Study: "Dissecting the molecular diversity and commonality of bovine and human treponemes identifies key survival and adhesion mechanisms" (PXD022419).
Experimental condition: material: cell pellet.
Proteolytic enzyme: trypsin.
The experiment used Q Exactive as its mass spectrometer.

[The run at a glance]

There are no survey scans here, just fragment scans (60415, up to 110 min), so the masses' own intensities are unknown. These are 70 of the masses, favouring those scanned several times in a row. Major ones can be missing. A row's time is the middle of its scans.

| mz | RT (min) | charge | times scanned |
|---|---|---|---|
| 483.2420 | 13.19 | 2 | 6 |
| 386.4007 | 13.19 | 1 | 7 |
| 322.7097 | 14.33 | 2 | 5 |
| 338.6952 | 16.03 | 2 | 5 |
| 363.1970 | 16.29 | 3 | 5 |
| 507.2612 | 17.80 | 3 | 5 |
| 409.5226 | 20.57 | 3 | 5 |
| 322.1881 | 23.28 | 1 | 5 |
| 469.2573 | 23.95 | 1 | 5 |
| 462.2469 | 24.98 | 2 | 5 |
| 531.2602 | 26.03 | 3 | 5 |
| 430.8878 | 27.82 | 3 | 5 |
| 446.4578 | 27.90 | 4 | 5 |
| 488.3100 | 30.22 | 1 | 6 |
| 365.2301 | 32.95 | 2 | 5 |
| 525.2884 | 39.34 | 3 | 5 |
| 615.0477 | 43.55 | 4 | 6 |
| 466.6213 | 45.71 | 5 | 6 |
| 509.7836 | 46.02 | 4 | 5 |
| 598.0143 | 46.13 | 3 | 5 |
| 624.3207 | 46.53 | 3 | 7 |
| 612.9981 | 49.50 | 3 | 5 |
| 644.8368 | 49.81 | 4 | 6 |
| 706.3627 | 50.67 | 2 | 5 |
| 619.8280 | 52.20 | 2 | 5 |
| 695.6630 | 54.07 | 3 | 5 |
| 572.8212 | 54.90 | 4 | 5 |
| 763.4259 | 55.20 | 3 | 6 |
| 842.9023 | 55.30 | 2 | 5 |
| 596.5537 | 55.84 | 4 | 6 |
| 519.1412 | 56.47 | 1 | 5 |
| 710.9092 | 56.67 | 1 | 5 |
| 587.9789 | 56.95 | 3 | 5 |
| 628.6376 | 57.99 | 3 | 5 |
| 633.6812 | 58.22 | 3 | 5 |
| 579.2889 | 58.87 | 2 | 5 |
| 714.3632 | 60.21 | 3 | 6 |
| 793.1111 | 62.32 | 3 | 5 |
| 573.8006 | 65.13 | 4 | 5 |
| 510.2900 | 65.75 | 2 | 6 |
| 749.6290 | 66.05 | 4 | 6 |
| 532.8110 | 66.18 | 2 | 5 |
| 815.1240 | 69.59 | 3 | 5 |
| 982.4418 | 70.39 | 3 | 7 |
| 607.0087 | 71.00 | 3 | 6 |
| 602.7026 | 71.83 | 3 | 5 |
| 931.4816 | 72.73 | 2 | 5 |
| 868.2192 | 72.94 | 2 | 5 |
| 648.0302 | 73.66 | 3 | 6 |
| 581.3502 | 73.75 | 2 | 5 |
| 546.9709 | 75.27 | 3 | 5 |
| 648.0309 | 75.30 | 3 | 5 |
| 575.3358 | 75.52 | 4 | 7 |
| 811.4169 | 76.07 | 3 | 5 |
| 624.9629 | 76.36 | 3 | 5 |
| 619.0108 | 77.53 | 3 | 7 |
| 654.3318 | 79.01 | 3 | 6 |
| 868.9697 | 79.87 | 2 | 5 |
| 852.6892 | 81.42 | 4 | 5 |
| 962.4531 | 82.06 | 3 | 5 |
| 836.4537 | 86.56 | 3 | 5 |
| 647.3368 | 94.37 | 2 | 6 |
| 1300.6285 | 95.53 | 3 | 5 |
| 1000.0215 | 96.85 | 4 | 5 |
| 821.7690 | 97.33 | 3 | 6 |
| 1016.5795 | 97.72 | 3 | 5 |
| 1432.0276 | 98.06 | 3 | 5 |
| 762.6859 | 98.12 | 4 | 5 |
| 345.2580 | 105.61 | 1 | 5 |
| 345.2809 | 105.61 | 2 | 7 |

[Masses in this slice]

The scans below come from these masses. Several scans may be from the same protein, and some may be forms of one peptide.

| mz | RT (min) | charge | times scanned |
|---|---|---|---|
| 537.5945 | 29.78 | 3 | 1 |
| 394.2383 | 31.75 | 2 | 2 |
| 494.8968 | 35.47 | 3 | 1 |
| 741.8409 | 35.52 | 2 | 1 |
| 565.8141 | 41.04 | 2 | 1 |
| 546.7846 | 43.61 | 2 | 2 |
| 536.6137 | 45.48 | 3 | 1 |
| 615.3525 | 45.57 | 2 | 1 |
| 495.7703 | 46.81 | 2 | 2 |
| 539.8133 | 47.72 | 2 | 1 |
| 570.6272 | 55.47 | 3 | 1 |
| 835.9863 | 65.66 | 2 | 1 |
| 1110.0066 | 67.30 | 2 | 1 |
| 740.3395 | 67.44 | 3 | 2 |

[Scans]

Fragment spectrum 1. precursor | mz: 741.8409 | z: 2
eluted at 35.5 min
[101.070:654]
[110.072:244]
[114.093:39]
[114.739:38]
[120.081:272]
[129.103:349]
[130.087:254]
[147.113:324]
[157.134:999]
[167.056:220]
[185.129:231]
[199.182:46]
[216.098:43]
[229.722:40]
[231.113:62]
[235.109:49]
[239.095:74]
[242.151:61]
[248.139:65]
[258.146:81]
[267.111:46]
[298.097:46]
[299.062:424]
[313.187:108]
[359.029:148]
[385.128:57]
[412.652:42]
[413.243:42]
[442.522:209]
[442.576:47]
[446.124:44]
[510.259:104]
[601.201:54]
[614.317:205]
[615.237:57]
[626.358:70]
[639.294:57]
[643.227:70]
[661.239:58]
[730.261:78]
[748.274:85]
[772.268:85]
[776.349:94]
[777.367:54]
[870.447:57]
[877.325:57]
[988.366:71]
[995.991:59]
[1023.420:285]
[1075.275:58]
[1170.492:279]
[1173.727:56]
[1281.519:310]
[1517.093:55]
Interpreted peaks: 147.113 y1, 510.259 y4, 639.294 y5, 776.349 y6, 1023.420 y8, 1170.492 y9, 185.129 b2, 313.187 b3, 129.103 y1-H2O, 130.087 y1-NH3, 258.146 y2-H2O, 1281.519 y10-NH3, 157.134 a2, 235.109 internal FS, 242.151 internal IQ, 267.111 internal HE, 298.097 internal C(cam)H, 385.128 internal SC(cam)H, 101.070 imm Q, 110.072 imm H, 120.081 imm F
Leading candidate: AIQFSC(cam)HESFEK (99%)
From: ATP-grasp domain-containing protein (TPHV1_10085, A0A0B7GSD6, Treponema phagedenis)

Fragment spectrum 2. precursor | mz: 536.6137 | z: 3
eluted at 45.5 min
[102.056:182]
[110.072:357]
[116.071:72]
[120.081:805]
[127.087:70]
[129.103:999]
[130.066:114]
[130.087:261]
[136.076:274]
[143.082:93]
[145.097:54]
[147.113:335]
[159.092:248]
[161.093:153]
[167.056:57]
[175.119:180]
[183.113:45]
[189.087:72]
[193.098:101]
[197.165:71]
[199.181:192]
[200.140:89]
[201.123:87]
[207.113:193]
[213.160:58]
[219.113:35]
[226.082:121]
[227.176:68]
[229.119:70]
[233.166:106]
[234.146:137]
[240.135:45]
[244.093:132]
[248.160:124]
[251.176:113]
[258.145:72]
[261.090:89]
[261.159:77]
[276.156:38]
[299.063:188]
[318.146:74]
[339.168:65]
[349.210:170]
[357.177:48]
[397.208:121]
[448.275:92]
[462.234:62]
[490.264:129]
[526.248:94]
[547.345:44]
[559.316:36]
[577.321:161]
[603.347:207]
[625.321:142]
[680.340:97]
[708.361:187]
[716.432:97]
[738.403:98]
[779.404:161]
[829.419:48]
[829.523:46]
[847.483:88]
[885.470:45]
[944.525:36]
Interpreted peaks: 147.113 y1, 276.156 y2, 462.234 y3, 680.340 y5, 779.404 y6, 829.419 b7, 129.103 y1-H2O, 130.087 y1-NH3, 258.145 y2-H2O, 130.066 y2-NH3 2+, 102.056 imm E, 110.072 imm H, 120.081 imm F, 136.076 imm Y, 159.092 imm W
Leading candidate: KLGYETHVFAWEK (90%)
From: ATP-grasp domain-containing protein (TPHV1_10085, A0A0B7GSD6, Treponema phagedenis)
Further peaks fit a co-eluting peptide: TSFLVEYSK, charge 2, m/z 537.28; its peaks: 189.087 b2, 234.146 y2, 397.208 y3, 526.248 y4, 625.321 y5, 738.403 y6, 885.470 y7

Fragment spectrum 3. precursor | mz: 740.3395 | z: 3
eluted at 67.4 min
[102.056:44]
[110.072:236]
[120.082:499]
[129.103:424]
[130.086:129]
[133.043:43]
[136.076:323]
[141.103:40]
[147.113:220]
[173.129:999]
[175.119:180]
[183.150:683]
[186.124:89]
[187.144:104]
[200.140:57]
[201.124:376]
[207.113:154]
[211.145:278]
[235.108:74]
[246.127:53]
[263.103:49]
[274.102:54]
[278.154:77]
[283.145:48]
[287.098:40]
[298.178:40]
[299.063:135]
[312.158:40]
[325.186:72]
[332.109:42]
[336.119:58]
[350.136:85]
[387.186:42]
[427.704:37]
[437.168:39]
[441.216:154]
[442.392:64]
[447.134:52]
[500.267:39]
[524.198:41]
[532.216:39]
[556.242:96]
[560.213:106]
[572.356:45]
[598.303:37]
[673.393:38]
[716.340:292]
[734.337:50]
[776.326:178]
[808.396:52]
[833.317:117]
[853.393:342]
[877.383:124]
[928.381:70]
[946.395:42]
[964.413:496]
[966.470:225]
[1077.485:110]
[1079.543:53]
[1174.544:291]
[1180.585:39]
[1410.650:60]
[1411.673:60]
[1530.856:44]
Interpreted peaks: 147.113 y1, 278.154 y2, 441.216 y3, 556.242 y4, 776.326 y6, 877.383 y7, 964.413 y8, 1077.485 y9, 1174.544 y10, 287.098 b4, 447.134 b5, 560.213 b6, 833.317 b9, 946.395 b10, 129.103 y1-H2O, 130.086 y1-NH3, 928.381 b10-H2O, 532.216 a6, 734.337 precursor-H2O 3+, 274.102 internal ASD, 298.178 internal PLS, 336.119 internal GYD, 387.186 internal IASD, 437.168 internal TGYD, 133.043 imm C(cam), 136.076 imm Y
Leading candidate: GGGDC(cam)IASDLVPLSTGYDYMK (99%)
From: ATP-grasp domain-containing protein (TPHV1_10085, A0A0B7GSD6, Treponema phagedenis)

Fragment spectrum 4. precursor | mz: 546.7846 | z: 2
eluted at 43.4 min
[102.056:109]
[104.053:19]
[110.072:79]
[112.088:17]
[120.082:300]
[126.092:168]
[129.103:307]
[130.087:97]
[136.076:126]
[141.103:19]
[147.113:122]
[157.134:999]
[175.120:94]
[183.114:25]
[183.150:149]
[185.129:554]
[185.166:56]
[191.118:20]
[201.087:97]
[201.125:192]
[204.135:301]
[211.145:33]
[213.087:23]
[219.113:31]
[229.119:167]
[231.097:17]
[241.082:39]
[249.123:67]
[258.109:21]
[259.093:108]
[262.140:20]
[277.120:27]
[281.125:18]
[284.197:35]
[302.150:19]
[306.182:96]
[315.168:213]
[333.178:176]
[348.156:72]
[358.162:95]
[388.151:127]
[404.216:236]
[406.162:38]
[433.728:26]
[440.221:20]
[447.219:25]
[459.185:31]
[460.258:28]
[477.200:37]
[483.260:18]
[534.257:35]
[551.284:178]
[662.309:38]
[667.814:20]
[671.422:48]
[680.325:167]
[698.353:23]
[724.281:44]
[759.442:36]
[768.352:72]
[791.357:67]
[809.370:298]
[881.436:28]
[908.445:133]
Interpreted peaks: 147.113 y1, 204.135 y2, 333.178 y3, 404.216 y4, 551.284 y5, 680.325 y6, 809.370 y7, 908.445 y8, 185.129 b2, 284.197 b3, 129.103 y1-H2O, 130.087 y1-NH3, 315.168 y3-H2O, 534.257 y5-NH3, 791.357 y7-H2O, 157.134 a2, 191.118 internal FA-CO, 201.087 internal AE, 201.125 internal VE-CO, 219.113 internal FA, 229.119 internal VE, 231.097 internal EE-CO, 241.082 internal EE-H2O, 249.123 internal EF-CO, 258.109 internal AEG, 259.093 internal EE, 277.120 internal EF, 348.156 internal EFA, 358.162 internal VEE, 388.151 internal EEF-H2O, 406.162 internal EEF, 477.200 internal EEFA, 102.056 imm E, 120.082 imm F
Leading candidate: ALVEEFAEGK (99%)
From: ATP-grasp domain-containing protein (TPHV1_10085, A0A0B7GSD6, Treponema phagedenis)

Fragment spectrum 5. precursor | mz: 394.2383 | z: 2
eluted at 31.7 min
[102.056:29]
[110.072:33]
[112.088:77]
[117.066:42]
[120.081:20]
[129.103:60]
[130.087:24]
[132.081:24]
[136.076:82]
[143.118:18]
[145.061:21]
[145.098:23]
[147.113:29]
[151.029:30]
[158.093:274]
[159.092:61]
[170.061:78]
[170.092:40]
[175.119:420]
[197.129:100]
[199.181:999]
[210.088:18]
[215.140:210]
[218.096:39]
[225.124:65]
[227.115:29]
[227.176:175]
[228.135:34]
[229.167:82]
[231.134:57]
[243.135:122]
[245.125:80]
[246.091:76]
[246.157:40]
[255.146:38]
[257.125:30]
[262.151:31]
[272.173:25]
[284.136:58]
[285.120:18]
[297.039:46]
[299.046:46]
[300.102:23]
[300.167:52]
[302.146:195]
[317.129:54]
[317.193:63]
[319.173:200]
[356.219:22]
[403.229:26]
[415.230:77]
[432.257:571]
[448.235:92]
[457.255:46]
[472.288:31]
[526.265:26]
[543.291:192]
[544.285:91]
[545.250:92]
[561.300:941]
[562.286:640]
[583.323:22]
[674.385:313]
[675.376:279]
Interpreted peaks: 175.119 y1, 262.151 y2, 319.173 y3, 432.257 y4, 561.300 y5, 674.385 y6, 227.176 b2, 356.219 b3, 158.093 y1-NH3, 245.125 y2-NH3, 302.146 y3-NH3, 415.230 y4-NH3, 543.291 y5-H2O, 199.181 a2, 117.066 internal GS-CO, 145.061 internal GS, 215.140 internal IE-CO, 225.124 internal IE-H2O, 243.135 internal IE, 102.056 imm E, 112.088 imm R-NH3
Leading candidate: IIEIGSR (99%)
From: ATP-grasp domain-containing protein (TPHV1_10085, A0A0B7GSD6, Treponema phagedenis)

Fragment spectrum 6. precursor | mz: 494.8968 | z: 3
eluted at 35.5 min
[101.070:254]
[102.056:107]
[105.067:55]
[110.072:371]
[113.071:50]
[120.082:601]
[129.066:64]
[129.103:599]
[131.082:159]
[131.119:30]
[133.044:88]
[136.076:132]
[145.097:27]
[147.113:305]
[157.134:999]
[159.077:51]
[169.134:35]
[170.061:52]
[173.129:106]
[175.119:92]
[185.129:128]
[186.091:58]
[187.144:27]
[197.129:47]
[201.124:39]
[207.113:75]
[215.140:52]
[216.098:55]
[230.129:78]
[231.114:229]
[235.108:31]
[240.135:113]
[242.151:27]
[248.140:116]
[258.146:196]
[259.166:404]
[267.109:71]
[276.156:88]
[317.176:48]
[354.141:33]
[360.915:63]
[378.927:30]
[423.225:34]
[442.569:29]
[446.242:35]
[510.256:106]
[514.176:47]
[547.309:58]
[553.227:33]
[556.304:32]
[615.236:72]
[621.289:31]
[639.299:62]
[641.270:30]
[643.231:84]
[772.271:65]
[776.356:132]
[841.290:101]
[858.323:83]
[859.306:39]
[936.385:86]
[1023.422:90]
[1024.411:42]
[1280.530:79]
The same neutral mass as scan 1, at another charge and at about the same time. Shared peaks include scan 1's b2, y1, y4, y5, y6 and y8.
Interpreted peaks: 147.113 y1, 276.156 y2, 423.225 y3, 510.256 y4, 639.299 y5, 776.356 y6, 936.385 y7, 1023.422 y8, 185.129 b2, 129.103 y1-H2O, 258.146 y2-H2O, 621.289 y5-H2O, 1280.530 y10-H2O, 641.270 y10-NH3 2+, 157.134 a2, 207.113 internal FS-CO, 235.108 internal FS, 242.151 internal IQ, 267.109 internal HE, 354.141 internal HES, 514.176 internal SC(cam)HE, 101.070 imm Q, 102.056 imm E, 110.072 imm H, 120.082 imm F, 133.044 imm C(cam)
Leading candidate: AIQFSC(cam)HESFEK (99%)
From: ATP-grasp domain-containing protein (TPHV1_10085, A0A0B7GSD6, Treponema phagedenis)

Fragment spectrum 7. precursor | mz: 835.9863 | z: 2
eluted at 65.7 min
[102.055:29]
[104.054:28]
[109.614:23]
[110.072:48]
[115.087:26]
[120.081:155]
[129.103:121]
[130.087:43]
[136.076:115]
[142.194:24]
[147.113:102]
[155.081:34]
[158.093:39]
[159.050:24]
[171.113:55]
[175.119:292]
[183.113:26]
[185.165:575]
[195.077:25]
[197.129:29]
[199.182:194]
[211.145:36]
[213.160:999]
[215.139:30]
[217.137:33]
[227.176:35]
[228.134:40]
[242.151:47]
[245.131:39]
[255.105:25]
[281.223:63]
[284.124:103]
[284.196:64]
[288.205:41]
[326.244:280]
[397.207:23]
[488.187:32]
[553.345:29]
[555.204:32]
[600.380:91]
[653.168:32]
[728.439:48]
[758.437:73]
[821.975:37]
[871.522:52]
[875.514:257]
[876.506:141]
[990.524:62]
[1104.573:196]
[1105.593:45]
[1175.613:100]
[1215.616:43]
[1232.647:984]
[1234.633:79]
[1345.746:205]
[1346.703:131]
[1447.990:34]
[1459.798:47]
Interpreted peaks: 175.119 y1, 288.205 y2, 600.380 y5, 728.439 y6, 875.514 y7, 990.524 y8, 1104.573 y9, 1175.613 y10, 1232.647 y11, 1345.746 y12, 213.160 b2, 326.244 b3, 158.093 y1-NH3, 1215.616 y11-NH3, 185.165 a2, 171.113 internal IG, 199.182 internal II-CO, 227.176 internal II, 242.151 internal QL, 284.196 internal IIG, 120.081 imm F
Leading candidate: LVIIGANDFQAQLIR (99%)
From: ATP-grasp domain-containing protein (TPHV1_10085, A0A0B7GSD6, Treponema phagedenis)

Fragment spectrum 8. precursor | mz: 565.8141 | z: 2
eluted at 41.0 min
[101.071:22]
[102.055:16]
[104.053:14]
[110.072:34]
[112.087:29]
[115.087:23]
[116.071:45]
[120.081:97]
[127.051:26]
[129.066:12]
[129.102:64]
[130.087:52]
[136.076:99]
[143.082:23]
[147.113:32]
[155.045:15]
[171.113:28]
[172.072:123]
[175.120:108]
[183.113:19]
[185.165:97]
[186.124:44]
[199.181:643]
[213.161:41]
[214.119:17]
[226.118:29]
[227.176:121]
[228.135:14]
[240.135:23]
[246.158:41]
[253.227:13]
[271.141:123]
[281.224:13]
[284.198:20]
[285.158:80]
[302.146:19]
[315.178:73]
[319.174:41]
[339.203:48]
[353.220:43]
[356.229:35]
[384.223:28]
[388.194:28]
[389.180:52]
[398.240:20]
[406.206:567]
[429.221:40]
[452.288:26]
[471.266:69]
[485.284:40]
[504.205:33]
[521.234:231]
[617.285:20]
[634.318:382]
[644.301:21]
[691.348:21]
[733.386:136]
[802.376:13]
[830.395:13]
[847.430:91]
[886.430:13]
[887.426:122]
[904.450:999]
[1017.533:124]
Interpreted peaks: 175.120 y1, 319.174 y3, 406.206 y4, 521.234 y5, 634.318 y6, 733.386 y7, 847.430 y8, 904.450 y9, 1017.533 y10, 227.176 b2, 284.198 b3, 398.240 b4, 302.146 y3-NH3, 388.194 y4-H2O, 389.180 y4-NH3, 504.205 y5-NH3, 617.285 y6-NH3, 830.395 y8-NH3, 887.426 y9-NH3, 199.181 a2, 171.113 internal IG, 172.072 internal GN, 185.165 internal VL-CO, 186.124 internal NV-CO, 213.161 internal VL, 214.119 internal NV, 271.141 internal GNV, 285.158 internal IGN, 384.223 internal IGNV, 112.087 imm R-NH3
Leading candidate: IIGNVLDSSGR (99%)
From: ATP-grasp domain-containing protein (TPHV1_10085, A0A0B7GSD6, Treponema phagedenis)

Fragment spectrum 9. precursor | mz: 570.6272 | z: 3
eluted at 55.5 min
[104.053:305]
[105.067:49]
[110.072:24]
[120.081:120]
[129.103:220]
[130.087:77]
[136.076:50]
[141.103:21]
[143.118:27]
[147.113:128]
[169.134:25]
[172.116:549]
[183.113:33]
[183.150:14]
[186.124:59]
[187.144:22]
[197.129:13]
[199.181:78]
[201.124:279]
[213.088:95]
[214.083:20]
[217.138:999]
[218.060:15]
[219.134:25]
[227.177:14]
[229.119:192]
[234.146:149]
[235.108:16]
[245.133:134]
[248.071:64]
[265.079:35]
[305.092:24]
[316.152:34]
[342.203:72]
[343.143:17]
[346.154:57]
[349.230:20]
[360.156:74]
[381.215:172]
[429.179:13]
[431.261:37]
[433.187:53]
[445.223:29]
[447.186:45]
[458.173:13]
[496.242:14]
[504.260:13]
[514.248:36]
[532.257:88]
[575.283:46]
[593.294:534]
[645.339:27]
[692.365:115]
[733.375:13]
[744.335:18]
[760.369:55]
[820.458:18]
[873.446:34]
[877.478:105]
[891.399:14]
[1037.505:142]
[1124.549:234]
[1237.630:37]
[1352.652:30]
Interpreted peaks: 147.113 y1, 234.146 y2, 381.215 y3, 496.242 y4, 593.294 y5, 692.365 y6, 820.458 y7, 877.478 y8, 1037.505 y9, 1124.549 y10, 1237.630 y11, 1352.652 y12, 733.375 y13 2+, 245.133 b2, 129.103 y1-H2O, 130.087 y1-NH3, 575.283 y5-H2O, 217.138 a2, 169.134 internal VP-CO, 183.113 internal IS-H2O, 186.124 internal GK, 197.129 internal VP, 199.181 internal II-CO, 201.124 internal IS, 213.088 internal PD, 218.060 internal C(cam)G, 227.177 internal II, 229.119 internal ID, 235.108 internal FS, 248.071 internal SC(cam), 305.092 internal SC(cam)G, 316.152 internal DIS, 342.203 internal IID, 346.154 internal C(cam)GK, 360.156 internal PDF, 433.187 internal SC(cam)GK, 445.223 internal C(cam)GKV, 447.186 internal PDFS, 104.053 imm M, 120.081 imm F
Leading candidate: MIIDISC(cam)GKVPDFSK (99%)
From: ATP-grasp domain-containing protein (TPHV1_10085, A0A0B7GSD6, Treponema phagedenis)

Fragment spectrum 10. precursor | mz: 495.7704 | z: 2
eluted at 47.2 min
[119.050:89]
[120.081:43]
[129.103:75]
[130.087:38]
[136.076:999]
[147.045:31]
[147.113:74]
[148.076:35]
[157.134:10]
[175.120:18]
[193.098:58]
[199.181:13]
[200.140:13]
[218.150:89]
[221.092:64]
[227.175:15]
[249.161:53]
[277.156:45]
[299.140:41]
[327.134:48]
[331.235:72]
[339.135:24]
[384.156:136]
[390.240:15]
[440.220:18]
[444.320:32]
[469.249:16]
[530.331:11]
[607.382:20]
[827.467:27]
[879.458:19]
Interpreted peaks: 147.113 y1, 218.150 y2, 331.235 y3, 444.320 y4, 607.382 y5, 827.467 y7, 221.092 b2, 384.156 b3, 129.103 y1-H2O, 130.087 y1-NH3, 200.140 y2-H2O, 193.098 a2, 199.181 internal IL-CO, 227.175 internal IL, 249.161 internal YI-CO, 277.156 internal YI, 299.140 internal YY-CO, 327.134 internal YY, 390.240 internal YIL, 440.220 internal YYI, 136.076 imm Y
Leading candidate: YGYYILAK (99%)
From: ATP-grasp domain-containing protein (TPHV1_10085, A0A0B7GSD6, Treponema phagedenis)

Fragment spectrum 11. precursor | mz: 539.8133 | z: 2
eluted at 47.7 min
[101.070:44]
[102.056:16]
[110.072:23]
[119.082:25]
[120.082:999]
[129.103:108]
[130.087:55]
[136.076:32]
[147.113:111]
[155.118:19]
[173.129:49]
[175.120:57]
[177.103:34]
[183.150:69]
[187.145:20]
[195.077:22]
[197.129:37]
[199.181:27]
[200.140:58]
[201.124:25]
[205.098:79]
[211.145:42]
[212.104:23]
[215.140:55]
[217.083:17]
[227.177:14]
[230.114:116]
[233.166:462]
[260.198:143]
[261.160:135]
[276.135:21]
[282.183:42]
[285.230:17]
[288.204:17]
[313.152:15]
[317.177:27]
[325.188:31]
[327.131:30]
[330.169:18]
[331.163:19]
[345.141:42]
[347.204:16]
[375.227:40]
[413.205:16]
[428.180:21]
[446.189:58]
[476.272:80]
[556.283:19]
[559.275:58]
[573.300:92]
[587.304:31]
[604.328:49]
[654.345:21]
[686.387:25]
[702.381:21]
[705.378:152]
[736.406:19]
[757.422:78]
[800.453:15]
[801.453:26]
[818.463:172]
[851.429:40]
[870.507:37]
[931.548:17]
Interpreted peaks: 147.113 y1, 260.198 y2, 375.227 y3, 476.272 y4, 604.328 y5, 705.378 y6, 818.463 y7, 931.548 y8, 261.160 b2, 129.103 y1-H2O, 130.087 y1-NH3, 587.304 y5-NH3, 800.453 y7-H2O, 686.387 b6-H2O, 233.166 a2, 187.145 internal LT-CO, 197.129 internal LT-H2O, 199.181 internal LL-CO, 212.104 internal TQ-H2O, 215.140 internal LT, 217.083 internal TD, 227.177 internal LL, 230.114 internal TQ, 313.152 internal TQT-H2O, 327.131 internal QTD-H2O, 330.169 internal TDI, 331.163 internal TQT, 345.141 internal QTD, 446.189 internal TQTD, 101.070 imm Q, 120.082 imm F
Leading candidate: FLLTQTDIK (99%)
From: ATP-grasp domain-containing protein (TPHV1_10085, A0A0B7GSD6, Treponema phagedenis)

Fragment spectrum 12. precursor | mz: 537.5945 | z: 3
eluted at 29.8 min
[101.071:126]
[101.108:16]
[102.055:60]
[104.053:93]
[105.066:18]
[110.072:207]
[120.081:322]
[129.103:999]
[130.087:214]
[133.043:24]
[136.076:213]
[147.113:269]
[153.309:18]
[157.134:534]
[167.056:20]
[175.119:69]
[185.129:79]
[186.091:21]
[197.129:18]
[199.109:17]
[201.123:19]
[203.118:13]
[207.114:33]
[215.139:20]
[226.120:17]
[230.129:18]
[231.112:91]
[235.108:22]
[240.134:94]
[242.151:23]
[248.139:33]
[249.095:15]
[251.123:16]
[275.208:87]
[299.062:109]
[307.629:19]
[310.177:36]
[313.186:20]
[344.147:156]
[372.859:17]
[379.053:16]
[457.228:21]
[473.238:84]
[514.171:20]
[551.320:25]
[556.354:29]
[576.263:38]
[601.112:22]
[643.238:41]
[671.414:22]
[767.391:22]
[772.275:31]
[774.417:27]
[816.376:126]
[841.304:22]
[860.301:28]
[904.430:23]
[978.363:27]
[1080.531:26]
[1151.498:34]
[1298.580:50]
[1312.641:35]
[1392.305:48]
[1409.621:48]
Relative to scan 6, this peptide measures about 128.09 Da heavier. Shared peaks include scan 6's b2 and y1. Moved by the same mass: that scan's y3 to 551.320 (y4 here), y5 to 767.391 (y6 here), y8 to 1151.498 (y9 here).
Interpreted peaks: 147.113 y1, 275.208 y2, 551.320 y4, 767.391 y6, 1151.498 y9, 576.263 y9 2+, 1298.580 y10, 185.129 b2, 313.186 b3, 129.103 y1-H2O, 130.087 y1-NH3, 1409.621 y11-NH3, 157.134 a2, 514.171 internal SC(cam)HE, 101.071 imm Q, 101.108 imm K, 102.055 imm E, 110.072 imm H, 120.081 imm F, 133.043 imm C(cam)
Leading candidate: AIQFSC(cam)HESFEKK (99%)
From: ATP-grasp domain-containing protein (TPHV1_10085, A0A0B7GSD6, Treponema phagedenis)

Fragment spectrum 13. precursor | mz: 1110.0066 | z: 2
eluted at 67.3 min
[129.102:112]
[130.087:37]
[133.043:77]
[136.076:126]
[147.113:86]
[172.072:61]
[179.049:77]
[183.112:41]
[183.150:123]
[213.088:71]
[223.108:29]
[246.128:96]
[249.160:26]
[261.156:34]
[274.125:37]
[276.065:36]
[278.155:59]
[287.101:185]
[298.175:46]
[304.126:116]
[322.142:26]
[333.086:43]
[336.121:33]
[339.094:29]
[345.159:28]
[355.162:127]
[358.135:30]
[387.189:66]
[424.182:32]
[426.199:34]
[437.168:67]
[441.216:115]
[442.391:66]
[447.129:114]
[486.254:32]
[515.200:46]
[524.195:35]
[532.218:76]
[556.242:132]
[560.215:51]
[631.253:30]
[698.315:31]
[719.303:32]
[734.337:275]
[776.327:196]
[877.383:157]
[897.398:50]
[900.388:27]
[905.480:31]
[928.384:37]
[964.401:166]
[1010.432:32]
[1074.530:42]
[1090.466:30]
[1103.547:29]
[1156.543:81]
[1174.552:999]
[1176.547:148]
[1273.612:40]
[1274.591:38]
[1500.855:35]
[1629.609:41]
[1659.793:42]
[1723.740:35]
The same neutral mass as scan 3, at another charge and at about the same time. The peaks in common include that scan's y1, y2, y3, y4, y6, y7, y8 and y10.
Interpreted peaks: 147.113 y1, 278.155 y2, 441.216 y3, 556.242 y4, 719.303 y5, 776.327 y6, 877.383 y7, 964.401 y8, 1174.552 y10, 1273.612 y11, 1659.793 y15, 172.072 b3, 287.101 b4, 447.129 b5, 560.215 b6, 631.253 b7, 129.102 y1-H2O, 130.087 y1-NH3, 424.182 y3-NH3, 1156.543 y10-H2O, 928.384 b10-H2O, 532.218 a6, 276.065 internal DC(cam), 298.175 internal PLS, 322.142 internal TGY, 333.086 internal GDC(cam), 336.121 internal GYD, 345.159 internal C(cam)IA, 387.189 internal IASD, 437.168 internal TGYD, 133.043 imm C(cam), 136.076 imm Y
Leading candidate: GGGDC(cam)IASDLVPLSTGYDYMK (99%)
From: ATP-grasp domain-containing protein (TPHV1_10085, A0A0B7GSD6, Treponema phagedenis)

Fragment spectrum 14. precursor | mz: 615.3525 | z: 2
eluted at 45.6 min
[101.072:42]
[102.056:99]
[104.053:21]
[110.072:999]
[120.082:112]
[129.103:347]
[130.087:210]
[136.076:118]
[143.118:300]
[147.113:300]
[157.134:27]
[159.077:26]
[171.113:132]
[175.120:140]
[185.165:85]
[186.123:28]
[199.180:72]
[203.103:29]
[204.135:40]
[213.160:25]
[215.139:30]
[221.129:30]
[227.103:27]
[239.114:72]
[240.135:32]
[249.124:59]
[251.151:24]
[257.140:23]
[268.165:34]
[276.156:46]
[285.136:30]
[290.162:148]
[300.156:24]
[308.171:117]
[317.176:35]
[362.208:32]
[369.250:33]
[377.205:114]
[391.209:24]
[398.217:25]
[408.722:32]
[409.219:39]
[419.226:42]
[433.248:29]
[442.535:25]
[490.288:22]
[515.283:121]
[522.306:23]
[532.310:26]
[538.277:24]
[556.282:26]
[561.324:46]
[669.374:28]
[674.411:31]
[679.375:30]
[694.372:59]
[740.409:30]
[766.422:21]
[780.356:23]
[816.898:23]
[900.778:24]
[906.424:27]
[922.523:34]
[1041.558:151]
Interpreted peaks: 147.113 y1, 276.156 y2, 377.205 y3, 490.288 y4, 561.324 y5, 674.411 y6, 922.523 y8, 171.113 b2, 308.171 b3, 409.219 b4, 556.282 b5, 669.374 b6, 740.409 b7, 129.103 y1-H2O, 130.087 y1-NH3, 290.162 b3-H2O, 391.209 b4-H2O, 538.277 b5-H2O, 143.118 a2, 215.139 internal LT, 221.129 internal TF-CO, 239.114 internal HT, 249.124 internal TF, 251.151 internal LH, 362.208 internal TFI, 433.248 internal TFIA, 102.056 imm E, 110.072 imm H, 120.082 imm F
Leading candidate: GLHTFIALTEK (99%)
From: ATP-grasp domain-containing protein (TPHV1_10085, A0A0B7GSD6, Treponema phagedenis)

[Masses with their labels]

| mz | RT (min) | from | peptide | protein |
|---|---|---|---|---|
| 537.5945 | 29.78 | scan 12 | AIQFSC(cam)HESFEKK | ATP-grasp domain-containing protein (A0A0B7GSD6) |
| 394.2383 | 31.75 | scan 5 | IIEIGSR | ATP-grasp domain-containing protein (A0A0B7GSD6) |
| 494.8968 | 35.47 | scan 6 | AIQFSC(cam)HESFEK | ATP-grasp domain-containing protein (A0A0B7GSD6) |
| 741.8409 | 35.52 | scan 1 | AIQFSC(cam)HESFEK | ATP-grasp domain-containing protein (A0A0B7GSD6) |
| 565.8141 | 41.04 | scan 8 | IIGNVLDSSGR | ATP-grasp domain-containing protein (A0A0B7GSD6) |
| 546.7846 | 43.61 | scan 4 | ALVEEFAEGK | ATP-grasp domain-containing protein (A0A0B7GSD6) |
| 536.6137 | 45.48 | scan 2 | KLGYETHVFAWEK | ATP-grasp domain-containing protein (A0A0B7GSD6) |
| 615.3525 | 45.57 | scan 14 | GLHTFIALTEK | ATP-grasp domain-containing protein (A0A0B7GSD6) |
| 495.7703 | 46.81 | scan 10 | YGYYILAK | ATP-grasp domain-containing protein (A0A0B7GSD6) |
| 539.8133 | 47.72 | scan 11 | FLLTQTDIK | ATP-grasp domain-containing protein (A0A0B7GSD6) |
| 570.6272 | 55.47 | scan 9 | MIIDISC(cam)GKVPDFSK | ATP-grasp domain-containing protein (A0A0B7GSD6) |
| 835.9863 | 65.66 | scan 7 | LVIIGANDFQAQLIR | ATP-grasp domain-containing protein (A0A0B7GSD6) |
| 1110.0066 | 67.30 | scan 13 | GGGDC(cam)IASDLVPLSTGYDYMK | ATP-grasp domain-containing protein (A0A0B7GSD6) |
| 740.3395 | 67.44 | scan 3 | GGGDC(cam)IASDLVPLSTGYDYMK | ATP-grasp domain-containing protein (A0A0B7GSD6) |

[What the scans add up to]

- Scans 1, 2, 3, 4, 5, 6, 7, 8, 9, 10, 11, 12, 13 and 14: 12 peptides of ATP-grasp domain-containing protein (TPHV1_10085, A0A0B7GSD6, Treponema phagedenis). These scans cover residues 5-19, 23-35, 164-186, 197-207, 266-308, 319-327 and 348-366 of its 366 residues.